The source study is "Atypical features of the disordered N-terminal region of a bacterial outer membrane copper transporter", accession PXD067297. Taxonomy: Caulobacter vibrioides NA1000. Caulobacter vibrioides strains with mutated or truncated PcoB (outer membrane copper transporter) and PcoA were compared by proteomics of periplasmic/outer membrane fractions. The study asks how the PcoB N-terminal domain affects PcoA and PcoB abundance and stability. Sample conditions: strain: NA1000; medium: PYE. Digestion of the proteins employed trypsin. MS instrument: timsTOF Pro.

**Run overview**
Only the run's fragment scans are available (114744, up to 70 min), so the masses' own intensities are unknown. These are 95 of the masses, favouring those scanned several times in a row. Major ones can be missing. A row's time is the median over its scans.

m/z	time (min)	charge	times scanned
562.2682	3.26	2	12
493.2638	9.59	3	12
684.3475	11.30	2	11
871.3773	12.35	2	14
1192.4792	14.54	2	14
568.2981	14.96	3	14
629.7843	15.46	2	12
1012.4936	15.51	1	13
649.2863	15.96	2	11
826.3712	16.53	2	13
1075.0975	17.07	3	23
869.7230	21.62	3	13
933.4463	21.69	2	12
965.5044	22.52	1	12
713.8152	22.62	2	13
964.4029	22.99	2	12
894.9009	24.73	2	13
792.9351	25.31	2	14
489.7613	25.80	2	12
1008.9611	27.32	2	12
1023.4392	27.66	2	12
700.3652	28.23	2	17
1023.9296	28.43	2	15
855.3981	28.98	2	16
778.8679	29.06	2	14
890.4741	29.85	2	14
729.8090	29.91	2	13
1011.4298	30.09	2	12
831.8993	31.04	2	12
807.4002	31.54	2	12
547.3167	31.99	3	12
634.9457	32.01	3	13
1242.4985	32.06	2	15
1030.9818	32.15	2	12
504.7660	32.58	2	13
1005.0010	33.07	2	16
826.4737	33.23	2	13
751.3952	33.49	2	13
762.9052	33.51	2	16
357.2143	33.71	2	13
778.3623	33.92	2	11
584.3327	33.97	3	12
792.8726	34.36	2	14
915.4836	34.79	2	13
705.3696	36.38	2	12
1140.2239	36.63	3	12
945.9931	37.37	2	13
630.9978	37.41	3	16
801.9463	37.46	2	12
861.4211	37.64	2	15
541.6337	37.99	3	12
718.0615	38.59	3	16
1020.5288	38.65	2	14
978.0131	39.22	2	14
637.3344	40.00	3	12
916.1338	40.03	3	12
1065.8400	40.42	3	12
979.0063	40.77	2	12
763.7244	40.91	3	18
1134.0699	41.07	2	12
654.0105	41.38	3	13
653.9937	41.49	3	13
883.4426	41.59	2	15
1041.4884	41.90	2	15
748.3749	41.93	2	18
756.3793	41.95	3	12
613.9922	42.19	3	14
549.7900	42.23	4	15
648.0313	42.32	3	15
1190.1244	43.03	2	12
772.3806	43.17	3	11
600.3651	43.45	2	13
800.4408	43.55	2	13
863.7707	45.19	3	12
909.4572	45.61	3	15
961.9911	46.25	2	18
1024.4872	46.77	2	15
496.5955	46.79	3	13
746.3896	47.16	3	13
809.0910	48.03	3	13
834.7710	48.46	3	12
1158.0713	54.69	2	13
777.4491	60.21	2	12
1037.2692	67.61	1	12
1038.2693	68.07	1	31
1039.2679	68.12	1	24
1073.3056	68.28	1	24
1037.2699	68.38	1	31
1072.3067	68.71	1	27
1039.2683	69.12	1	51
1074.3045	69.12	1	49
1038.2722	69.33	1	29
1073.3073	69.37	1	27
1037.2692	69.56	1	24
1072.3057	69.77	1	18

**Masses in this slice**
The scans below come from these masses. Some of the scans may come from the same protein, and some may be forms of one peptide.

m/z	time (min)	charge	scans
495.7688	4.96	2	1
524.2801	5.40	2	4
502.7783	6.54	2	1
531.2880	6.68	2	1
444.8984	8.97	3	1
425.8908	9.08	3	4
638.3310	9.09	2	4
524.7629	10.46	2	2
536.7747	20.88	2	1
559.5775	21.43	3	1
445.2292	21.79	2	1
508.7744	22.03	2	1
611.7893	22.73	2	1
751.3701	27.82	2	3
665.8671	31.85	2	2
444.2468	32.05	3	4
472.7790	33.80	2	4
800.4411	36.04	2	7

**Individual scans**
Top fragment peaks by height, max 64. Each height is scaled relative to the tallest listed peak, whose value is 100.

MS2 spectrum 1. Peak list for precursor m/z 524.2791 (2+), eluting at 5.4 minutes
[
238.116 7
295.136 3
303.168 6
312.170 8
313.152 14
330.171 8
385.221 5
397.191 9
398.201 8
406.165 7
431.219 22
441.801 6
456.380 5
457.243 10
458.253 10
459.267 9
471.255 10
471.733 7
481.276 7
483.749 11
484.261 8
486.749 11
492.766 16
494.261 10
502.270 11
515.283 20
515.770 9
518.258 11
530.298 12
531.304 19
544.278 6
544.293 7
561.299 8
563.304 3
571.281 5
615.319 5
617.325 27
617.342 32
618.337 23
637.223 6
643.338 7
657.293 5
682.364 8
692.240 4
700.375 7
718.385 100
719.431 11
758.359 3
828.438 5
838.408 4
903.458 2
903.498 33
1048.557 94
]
Identified fragments: 312.170 is b3-H2O, 313.152 is b3-NH3, 330.171 is b3, 385.221 is y3-NH3, 431.219 is b4, 459.267 is y4, 515.283 is precursor-H2O++, 515.770 is precursor-NH3++, 518.258 is b5, 530.298 is y5, 571.281 is b6-H2O, 617.342 is y6, 700.375 is y7-H2O, 718.385 is y7, 903.498 is y8
Shortlist:
* SGK(cam)TSAGNLR (60%)
* (cam)-SGKTSAGNLR (10%)

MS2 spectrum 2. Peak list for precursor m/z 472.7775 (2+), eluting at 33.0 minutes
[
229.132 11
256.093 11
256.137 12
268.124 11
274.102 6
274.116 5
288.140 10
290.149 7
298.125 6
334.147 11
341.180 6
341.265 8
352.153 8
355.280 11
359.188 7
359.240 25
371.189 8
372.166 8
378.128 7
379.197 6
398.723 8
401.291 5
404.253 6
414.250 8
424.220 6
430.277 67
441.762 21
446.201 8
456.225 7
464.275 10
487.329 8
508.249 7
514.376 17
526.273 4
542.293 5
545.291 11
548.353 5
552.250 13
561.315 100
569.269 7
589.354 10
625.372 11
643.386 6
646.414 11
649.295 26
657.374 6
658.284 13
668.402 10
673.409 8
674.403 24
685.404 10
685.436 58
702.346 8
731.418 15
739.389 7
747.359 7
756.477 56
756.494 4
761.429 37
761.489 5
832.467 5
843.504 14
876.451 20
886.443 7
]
Identified fragments: 398.723 is b8-NH3++, 401.291 is y3, 464.275 is precursor-NH3++, 514.376 is y4, 526.273 is b6-H2O, 668.402 is y6-NH3, 685.436 is y6, 756.477 is y7, 843.504 is y8
Shortlist:
* TSAGNLRIL (98%)

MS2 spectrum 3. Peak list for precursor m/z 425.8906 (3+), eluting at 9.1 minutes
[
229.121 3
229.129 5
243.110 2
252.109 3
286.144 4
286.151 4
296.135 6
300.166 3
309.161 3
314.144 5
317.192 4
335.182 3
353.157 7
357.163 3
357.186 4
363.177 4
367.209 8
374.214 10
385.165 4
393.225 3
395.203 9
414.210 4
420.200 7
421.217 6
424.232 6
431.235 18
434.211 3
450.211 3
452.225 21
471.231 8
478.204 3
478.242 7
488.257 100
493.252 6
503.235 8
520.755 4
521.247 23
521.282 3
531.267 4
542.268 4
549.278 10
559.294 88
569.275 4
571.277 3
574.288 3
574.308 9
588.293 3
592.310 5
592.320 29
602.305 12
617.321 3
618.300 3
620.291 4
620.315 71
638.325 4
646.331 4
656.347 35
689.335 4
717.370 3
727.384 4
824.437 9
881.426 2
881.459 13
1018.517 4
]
Identified fragments: 229.129 is y2-NH3, 243.110 is internal-AGGG, 252.109 is internal-GHG, 296.135 is internal-TGH, 300.166 is y3-NH3, 317.192 is y3, 353.157 is internal-TGHG, 357.186 is y4-NH3, 363.177 is internal-HGPA, 367.209 is a4, 374.214 is y4, 395.203 is b4, 414.210 is y5-NH3, 424.232 is a5, 431.235 is y5, 434.211 is b5-H2O, 452.225 is b5, 471.231 is y6-NH3, 488.257 is y6, 521.282 is a6, 531.267 is b6-H2O, 542.268 is y7-NH3, 549.278 is b6, 559.294 is y7, 592.320 is a7, 602.305 is b7-H2O, 620.315 is b7, 656.347 is y8, 717.370 is b8, 727.384 is y9, 824.437 is y10, 881.459 is y11, 1018.517 is y12
Shortlist:
* VTGHGPAPAGGGAAR (99%)

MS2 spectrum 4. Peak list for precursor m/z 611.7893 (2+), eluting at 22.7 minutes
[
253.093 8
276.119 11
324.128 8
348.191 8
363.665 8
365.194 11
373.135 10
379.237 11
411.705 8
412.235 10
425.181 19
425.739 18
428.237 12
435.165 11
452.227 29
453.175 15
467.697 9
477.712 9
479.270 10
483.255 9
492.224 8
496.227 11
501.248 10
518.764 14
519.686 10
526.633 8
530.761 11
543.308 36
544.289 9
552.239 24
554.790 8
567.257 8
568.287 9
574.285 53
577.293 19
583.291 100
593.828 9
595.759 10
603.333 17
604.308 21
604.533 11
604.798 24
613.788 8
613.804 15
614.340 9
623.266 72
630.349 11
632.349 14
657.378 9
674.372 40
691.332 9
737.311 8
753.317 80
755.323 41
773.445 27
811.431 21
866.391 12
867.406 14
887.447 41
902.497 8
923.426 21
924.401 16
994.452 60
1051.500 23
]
Identified fragments: 452.227 is y3, 567.257 is y4, 753.317 is y6, 866.391 is y7, 923.426 is y8, 994.452 is y9
Shortlist:
* LDAGLEGDNYR (99%)

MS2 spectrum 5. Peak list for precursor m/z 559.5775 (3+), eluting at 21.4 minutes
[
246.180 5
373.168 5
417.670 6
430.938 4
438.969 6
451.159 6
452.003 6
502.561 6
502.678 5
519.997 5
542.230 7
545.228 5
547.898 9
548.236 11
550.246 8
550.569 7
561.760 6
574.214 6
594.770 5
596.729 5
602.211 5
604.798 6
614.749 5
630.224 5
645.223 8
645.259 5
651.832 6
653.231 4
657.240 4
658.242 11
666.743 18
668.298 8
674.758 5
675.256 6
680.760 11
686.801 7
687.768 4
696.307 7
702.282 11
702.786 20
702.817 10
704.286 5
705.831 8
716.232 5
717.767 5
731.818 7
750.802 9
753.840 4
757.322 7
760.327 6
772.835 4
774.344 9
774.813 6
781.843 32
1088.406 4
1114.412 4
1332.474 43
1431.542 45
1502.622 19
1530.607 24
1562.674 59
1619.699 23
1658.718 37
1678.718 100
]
Identified fragments: none
Shortlist: unassigned

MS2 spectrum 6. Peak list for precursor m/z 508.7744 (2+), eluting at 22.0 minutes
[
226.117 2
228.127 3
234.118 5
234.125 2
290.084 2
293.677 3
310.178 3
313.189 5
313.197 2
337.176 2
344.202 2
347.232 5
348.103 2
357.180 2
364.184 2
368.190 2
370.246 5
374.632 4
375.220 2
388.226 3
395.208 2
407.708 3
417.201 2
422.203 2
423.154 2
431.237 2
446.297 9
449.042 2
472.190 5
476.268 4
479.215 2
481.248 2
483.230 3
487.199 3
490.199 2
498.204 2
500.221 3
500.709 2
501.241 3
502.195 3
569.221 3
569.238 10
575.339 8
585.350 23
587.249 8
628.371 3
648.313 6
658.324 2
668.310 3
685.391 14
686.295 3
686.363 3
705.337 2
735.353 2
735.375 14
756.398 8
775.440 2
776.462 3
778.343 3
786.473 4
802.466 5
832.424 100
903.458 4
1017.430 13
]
Identified fragments: 347.232 is y3, 368.190 is y6++, 407.708 is y7-H2O++, 446.297 is y4, 490.199 is internal-C(cam)EVT, 575.339 is y5, 587.249 is internal-PC(cam)EVT, 735.375 is y6, 832.424 is y7, 903.458 is y8
Shortlist:
* LAPC(cam)EVTVK (95%)

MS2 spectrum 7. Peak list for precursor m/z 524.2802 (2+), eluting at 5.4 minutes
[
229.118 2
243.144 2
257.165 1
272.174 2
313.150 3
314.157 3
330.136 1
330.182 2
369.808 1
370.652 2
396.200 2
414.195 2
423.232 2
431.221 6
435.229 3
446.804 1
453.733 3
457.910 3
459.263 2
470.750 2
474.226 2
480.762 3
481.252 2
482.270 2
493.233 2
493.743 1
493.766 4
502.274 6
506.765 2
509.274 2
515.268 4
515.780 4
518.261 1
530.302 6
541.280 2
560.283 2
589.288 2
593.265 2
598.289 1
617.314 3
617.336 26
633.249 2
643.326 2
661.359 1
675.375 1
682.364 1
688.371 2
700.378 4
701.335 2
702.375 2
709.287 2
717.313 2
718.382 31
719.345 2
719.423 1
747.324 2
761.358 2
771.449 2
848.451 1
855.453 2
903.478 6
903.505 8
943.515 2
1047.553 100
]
Identified fragments: 313.150 is b3-NH3, 330.182 is b3, 414.195 is b4-NH3, 431.221 is b4, 459.263 is y4, 480.762 is y9++, 515.268 is precursor-H2O++, 518.261 is b5, 530.302 is y5, 589.288 is b6, 617.336 is y6, 700.378 is y7-H2O, 718.382 is y7, 903.505 is y8, 1047.553 is precursor
Shortlist:
* SGK(cam)TSAGNLR (75%)

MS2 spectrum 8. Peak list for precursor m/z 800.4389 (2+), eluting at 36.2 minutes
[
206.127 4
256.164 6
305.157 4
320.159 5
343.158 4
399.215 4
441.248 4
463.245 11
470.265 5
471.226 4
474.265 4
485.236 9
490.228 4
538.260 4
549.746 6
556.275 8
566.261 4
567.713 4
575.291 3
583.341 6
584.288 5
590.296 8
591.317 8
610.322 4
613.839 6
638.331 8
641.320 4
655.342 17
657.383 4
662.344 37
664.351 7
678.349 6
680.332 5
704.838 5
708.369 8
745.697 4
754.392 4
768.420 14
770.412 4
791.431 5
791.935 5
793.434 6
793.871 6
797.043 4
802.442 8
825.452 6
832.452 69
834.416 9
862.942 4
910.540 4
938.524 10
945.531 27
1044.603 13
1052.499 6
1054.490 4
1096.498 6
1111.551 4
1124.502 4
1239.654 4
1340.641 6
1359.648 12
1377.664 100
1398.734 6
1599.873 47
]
Identified fragments: 256.164 is internal-VVG, 662.344 is y6, 768.420 is b8, 791.431 is precursor-H2O++, 791.935 is precursor-NH3++, 825.452 is b9, 832.452 is y8, 938.524 is b10, 1599.873 is precursor
Shortlist:
* AGIEAQVVGLSEALSR (60%)

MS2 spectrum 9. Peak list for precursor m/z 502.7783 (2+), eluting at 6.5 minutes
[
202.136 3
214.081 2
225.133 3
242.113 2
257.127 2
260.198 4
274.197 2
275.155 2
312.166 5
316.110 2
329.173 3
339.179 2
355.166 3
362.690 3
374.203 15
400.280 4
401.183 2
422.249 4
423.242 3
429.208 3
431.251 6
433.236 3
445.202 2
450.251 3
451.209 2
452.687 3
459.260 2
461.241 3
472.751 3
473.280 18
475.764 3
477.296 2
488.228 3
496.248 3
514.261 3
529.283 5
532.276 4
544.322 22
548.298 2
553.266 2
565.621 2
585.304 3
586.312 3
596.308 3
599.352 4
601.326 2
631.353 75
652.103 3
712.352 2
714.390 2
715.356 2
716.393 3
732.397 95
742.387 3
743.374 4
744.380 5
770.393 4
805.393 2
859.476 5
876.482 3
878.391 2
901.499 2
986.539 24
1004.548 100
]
Identified fragments: 257.127 is internal-AGQ, 374.203 is b4, 450.251 is y9-H2O++, 459.260 is y9++, 461.241 is b5, 473.280 is y4, 514.261 is b6-H2O, 532.276 is b6, 544.322 is y5, 631.353 is y6, 714.390 is y7-H2O, 732.397 is y7, 1004.548 is precursor
Shortlist:
* SGKTSAGQLR (99%)

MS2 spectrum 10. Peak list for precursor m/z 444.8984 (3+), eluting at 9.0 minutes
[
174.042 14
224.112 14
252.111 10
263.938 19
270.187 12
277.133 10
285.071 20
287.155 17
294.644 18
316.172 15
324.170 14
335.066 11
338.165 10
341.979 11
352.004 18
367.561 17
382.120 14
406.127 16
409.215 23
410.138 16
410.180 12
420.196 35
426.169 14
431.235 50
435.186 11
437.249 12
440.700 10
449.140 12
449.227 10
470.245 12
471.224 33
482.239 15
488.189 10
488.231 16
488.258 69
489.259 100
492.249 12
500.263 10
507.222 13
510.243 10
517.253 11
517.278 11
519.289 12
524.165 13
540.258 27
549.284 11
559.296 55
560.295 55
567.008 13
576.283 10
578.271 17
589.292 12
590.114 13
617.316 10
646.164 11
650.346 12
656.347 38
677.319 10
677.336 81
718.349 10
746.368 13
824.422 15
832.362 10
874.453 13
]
Identified fragments: 294.644 is b6-H2O++, 410.180 is internal-TGH(cam)G, 420.196 is internal-H(cam)GPA, 431.235 is y5, 471.224 is y6-NH3, 488.258 is y6, 559.296 is y7, 617.316 is y14++, 656.347 is y8, 677.336 is b7
Shortlist:
* VTGH(cam)GPAPAGGGAAR (35%)

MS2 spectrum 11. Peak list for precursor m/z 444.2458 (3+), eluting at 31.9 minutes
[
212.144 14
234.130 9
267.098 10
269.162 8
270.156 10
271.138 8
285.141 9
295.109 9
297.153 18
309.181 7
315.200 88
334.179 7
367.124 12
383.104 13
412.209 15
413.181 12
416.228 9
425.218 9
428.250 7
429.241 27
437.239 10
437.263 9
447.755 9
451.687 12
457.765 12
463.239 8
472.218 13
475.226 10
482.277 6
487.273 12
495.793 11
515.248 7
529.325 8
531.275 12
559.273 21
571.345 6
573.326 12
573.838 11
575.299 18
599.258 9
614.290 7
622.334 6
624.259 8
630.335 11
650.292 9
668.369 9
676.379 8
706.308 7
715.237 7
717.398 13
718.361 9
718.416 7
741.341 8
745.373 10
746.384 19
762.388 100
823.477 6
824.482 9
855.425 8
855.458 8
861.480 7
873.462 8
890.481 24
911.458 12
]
Identified fragments: 271.138 is internal-NGV, 315.200 is y3, 429.241 is y4, 573.326 is y10++, 762.388 is y6, 873.462 is y7-NH3, 890.481 is y7
Shortlist:
* ANGVVKWFNPAK (90%)

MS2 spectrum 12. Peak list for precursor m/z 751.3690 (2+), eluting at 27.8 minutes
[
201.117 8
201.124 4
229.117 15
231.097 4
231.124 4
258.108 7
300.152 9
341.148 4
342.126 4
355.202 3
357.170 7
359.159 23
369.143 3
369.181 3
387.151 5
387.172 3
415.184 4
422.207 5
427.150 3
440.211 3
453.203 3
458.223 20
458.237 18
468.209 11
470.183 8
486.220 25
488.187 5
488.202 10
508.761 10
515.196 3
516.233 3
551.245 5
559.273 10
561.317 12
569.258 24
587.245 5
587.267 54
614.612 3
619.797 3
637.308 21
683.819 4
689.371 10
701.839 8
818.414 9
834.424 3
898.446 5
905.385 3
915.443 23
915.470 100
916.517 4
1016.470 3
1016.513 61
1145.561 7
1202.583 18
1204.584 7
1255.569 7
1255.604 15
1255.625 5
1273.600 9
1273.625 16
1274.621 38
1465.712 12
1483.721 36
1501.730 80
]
Identified fragments: 201.124 is a2, 229.117 is b2, 231.097 is internal-ET, 258.108 is internal-EQ, 300.152 is b3, 357.170 is b4, 387.151 is internal-EAGE, 458.223 is a5, 458.237 is y7++, 468.209 is b5-H2O, 486.220 is b5, 508.761 is y8++, 559.273 is a6, 561.317 is y4, 569.258 is b6-H2O, 587.267 is b6, 637.308 is y11++, 689.371 is y5, 701.839 is y12++, 818.414 is y6, 898.446 is y7-NH3, 915.470 is y7, 1016.513 is y8, 1145.561 is y9, 1202.583 is y10, 1255.604 is y11-H2O, 1273.625 is y11, 1501.730 is precursor
Shortlist:
* VEAGETPEQC(cam)LIR (99%)

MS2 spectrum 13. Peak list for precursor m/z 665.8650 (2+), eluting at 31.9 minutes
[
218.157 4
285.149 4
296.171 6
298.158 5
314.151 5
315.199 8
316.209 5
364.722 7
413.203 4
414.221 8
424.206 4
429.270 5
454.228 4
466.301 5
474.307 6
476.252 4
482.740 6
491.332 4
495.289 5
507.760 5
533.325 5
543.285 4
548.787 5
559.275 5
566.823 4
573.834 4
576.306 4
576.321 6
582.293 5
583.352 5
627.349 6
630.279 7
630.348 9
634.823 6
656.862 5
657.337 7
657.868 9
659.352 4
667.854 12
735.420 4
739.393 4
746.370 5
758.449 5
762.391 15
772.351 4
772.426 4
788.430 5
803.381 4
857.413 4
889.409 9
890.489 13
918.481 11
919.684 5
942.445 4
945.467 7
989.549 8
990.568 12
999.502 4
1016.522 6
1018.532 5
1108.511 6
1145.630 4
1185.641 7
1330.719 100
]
The same neutral mass as scan 11, at another charge and at about the same time. Recurring here: scan 11's y3, y6 and y7.
Identified fragments: 315.199 is y3, 495.289 is y8++, 548.787 is b10-NH3++, 576.321 is y5, 630.348 is y11++, 656.862 is precursor-H2O++, 762.391 is y6, 890.489 is y7, 989.549 is y8, 999.502 is b9-NH3, 1016.522 is b9, 1145.630 is y10, 1330.719 is precursor
Shortlist:
* ANGVVKWFNPAK (99%)

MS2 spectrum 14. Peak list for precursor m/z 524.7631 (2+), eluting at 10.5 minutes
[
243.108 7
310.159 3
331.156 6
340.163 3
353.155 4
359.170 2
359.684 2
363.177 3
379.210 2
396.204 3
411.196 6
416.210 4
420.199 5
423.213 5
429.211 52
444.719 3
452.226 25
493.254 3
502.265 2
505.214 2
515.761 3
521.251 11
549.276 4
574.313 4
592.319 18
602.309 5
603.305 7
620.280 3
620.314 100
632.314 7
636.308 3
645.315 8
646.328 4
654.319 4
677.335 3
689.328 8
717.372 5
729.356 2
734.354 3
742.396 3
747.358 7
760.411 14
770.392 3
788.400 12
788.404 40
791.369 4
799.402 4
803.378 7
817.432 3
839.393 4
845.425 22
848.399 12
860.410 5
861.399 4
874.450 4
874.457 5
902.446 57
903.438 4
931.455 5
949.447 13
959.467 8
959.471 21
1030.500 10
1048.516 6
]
Relative to scan 3, the neutral mass is about 227.14 Da lighter. Shared peaks include that scan's b5, b6, b7 and b8. Moved by the same mass: that scan's y8 to 429.211 (y6 here), y11 to 654.319 (y9 here).
Identified fragments: 243.108 is y4-H2O, 340.163 is internal-PAGGG, 353.155 is internal-TGHG, 363.177 is internal-HGPA, 423.213 is b10++, 429.211 is y6, 452.226 is b5, 515.761 is precursor-H2O++, 549.276 is b6, 592.319 is a7, 602.309 is b7-H2O, 620.314 is b7, 654.319 is y9, 717.372 is b8, 760.411 is a9, 770.392 is b9-H2O, 788.404 is b9, 817.432 is a10, 845.425 is b10, 848.399 is y11, 874.450 is a11, 902.446 is b11, 949.447 is y12, 959.471 is b12, 1048.516 is precursor
Shortlist:
* VTGHGPAPAGGGA (99%)

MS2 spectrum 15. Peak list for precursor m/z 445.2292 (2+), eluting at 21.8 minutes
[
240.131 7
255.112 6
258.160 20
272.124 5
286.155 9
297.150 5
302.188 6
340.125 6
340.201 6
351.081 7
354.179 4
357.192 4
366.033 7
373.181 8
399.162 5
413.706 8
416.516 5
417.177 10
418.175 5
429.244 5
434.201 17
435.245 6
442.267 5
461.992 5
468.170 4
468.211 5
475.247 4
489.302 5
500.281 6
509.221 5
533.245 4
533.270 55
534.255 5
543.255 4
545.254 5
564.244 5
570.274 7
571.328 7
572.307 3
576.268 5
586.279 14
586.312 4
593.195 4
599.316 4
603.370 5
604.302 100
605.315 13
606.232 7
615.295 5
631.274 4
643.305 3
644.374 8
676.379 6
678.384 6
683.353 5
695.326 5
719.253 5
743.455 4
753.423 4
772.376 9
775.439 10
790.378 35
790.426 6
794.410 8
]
Identified fragments: 258.160 is a2, 286.155 is b2, 357.192 is b3, 417.177 is y4-NH3, 434.201 is y4, 533.270 is y5, 604.302 is y6, 772.376 is y7-H2O, 790.378 is y7
Shortlist:
* VWAVSDGR (99%)

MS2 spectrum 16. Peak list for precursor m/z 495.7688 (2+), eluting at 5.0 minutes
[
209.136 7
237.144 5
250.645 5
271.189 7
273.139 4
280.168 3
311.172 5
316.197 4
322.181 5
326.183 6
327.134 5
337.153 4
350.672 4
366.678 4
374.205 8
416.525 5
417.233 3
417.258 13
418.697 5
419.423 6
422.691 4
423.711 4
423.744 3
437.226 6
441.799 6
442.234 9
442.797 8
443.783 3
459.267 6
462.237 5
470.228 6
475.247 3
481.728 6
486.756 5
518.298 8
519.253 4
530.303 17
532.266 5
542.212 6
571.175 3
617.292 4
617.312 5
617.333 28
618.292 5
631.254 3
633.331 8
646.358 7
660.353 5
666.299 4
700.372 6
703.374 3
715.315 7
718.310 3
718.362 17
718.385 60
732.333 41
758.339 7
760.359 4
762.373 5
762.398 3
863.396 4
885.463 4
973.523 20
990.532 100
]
Identified fragments: 374.205 is b4, 423.744 is y8++, 442.234 is y4-NH3, 459.267 is y4, 530.303 is y5, 532.266 is b6, 617.333 is y6, 700.372 is y7-H2O, 718.385 is y7, 990.532 is precursor
Shortlist:
* SGKTSAGNLR (99%)

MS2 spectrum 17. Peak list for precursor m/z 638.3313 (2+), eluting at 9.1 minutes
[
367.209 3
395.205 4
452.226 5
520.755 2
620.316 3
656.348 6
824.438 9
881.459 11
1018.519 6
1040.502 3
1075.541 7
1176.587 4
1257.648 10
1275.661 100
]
Same neutral mass as scan 3, in a different charge state and at about the same time. Recurring here: scan 3's b4, b5, b7, y8, y10, y11 and y12.
Identified fragments: 367.209 is a4, 395.205 is b4, 452.226 is b5, 620.316 is b7, 656.348 is y8, 824.438 is y10, 881.459 is y11, 1018.519 is y12, 1075.541 is y13, 1176.587 is y14, 1275.661 is precursor
Shortlist:
* VTGHGPAPAGGGAAR (90%)

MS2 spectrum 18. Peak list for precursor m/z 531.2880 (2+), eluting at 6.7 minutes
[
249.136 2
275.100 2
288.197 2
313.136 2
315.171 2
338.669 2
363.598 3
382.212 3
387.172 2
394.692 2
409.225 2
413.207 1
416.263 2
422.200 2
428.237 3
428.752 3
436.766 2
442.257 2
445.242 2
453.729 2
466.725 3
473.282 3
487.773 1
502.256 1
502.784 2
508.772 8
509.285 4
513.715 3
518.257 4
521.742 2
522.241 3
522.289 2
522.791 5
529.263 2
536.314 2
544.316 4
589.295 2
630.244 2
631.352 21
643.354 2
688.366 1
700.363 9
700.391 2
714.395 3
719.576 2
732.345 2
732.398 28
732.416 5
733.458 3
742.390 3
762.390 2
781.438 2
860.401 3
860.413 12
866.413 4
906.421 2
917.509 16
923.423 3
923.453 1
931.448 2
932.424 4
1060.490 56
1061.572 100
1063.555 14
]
Against scan 9, this peptide measures about 57.02 Da heavier. The peaks in common include that scan's y4, y5, y6 and y7. Shifted by that mass, divided by the ion's charge: that scan's b5 to 518.257, b6 to 589.295, y9++ to 487.773.
Identified fragments: 416.263 is y3, 445.242 is internal-K(cam)TSA, 473.282 is y4, 487.773 is y9++, 518.257 is b5, 522.289 is precursor-H2O++, 544.316 is y5, 589.295 is b6, 631.352 is y6, 714.395 is y7-H2O, 732.398 is y7, 917.509 is y8, 1061.572 is precursor
Shortlist:
* SGK(cam)TSAGQLR (75%)

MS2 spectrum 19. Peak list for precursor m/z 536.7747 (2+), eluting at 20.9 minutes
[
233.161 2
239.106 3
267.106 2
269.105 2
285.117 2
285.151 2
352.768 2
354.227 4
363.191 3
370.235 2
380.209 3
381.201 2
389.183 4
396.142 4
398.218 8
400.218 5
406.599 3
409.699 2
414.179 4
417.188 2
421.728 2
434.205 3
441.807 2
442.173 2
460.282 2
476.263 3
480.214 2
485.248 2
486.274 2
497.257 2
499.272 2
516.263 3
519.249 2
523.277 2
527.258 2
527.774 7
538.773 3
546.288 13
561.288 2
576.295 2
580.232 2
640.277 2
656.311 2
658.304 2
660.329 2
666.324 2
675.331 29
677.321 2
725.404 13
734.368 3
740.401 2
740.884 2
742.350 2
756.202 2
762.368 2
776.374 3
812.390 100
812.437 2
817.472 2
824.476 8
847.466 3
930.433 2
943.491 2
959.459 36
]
Identified fragments: 380.209 is b3-H2O, 398.218 is b3, 400.218 is y3-NH3, 414.179 is internal-FHE, 527.258 is b4, 527.774 is precursor-H2O++, 546.288 is y4, 656.311 is b5, 658.304 is y5-NH3, 675.331 is y5, 812.390 is y6, 959.459 is y7
Shortlist:
* LFHEELER (99%)

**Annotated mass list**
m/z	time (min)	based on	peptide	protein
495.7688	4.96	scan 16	SGKTSAGNLR	cspC
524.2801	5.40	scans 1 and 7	SGK(cam)TSAGNLR (uncertain)	cspC, if the peptide is right
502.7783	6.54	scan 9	SGKTSAGQLR	cspC
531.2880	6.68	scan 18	SGK(cam)TSAGQLR (uncertain)	cspC, if the peptide is right
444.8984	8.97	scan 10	VTGH(cam)GPAPAGGGAAR (only a guess)	cspC, if the peptide is right
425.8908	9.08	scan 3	VTGHGPAPAGGGAAR	cspC
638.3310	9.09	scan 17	VTGHGPAPAGGGAAR	cspC
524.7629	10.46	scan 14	VTGHGPAPAGGGA	cspC
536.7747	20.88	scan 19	LFHEELER	Nucleoside-diphosphate-sugar epimerase (A0A0H3CAD1)
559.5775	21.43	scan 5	unlabelled	-
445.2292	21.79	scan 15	VWAVSDGR	Nucleoside-diphosphate-sugar epimerase (A0A0H3CAD1)
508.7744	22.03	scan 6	LAPC(cam)EVTVK	Nucleoside-diphosphate-sugar epimerase (A0A0H3CAD1)
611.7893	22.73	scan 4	LDAGLEGDNYR	PepSY peptidase propeptide domain protein (A0A0H3CBP7)
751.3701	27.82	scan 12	VEAGETPEQC(cam)LIR	8-oxo-dGTP diphosphatase (A0A0H3C810)
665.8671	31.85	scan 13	ANGVVKWFNPAK	cspC
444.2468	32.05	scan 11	ANGVVKWFNPAK	cspC
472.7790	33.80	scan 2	TSAGNLRIL	cspC
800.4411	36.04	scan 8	AGIEAQVVGLSEALSR (uncertain)	a variant or close relative of Nucleoside-diphosphate-sugar epimerase (A0A0H3CAD1), if the peptide is right

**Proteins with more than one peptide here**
- Scans 2, 3, 9, 11, 13, 14, 16 and 17: 6 peptides of Cold shock protein (cspC, D9HP82). These scans cover residues 2-13, 58-82 and 165-176 of its 176 residues. Scans 1, 7, 10 and 18 may belong here too.
- Scans 6, 15 and 19: 3 peptides of Nucleoside-diphosphate-sugar epimerase (CCNA_02942, A0A0H3CAD1). These scans cover residues 16-23, 40-48 and 293-300 of its 389 residues. Scan 8 may belong here too.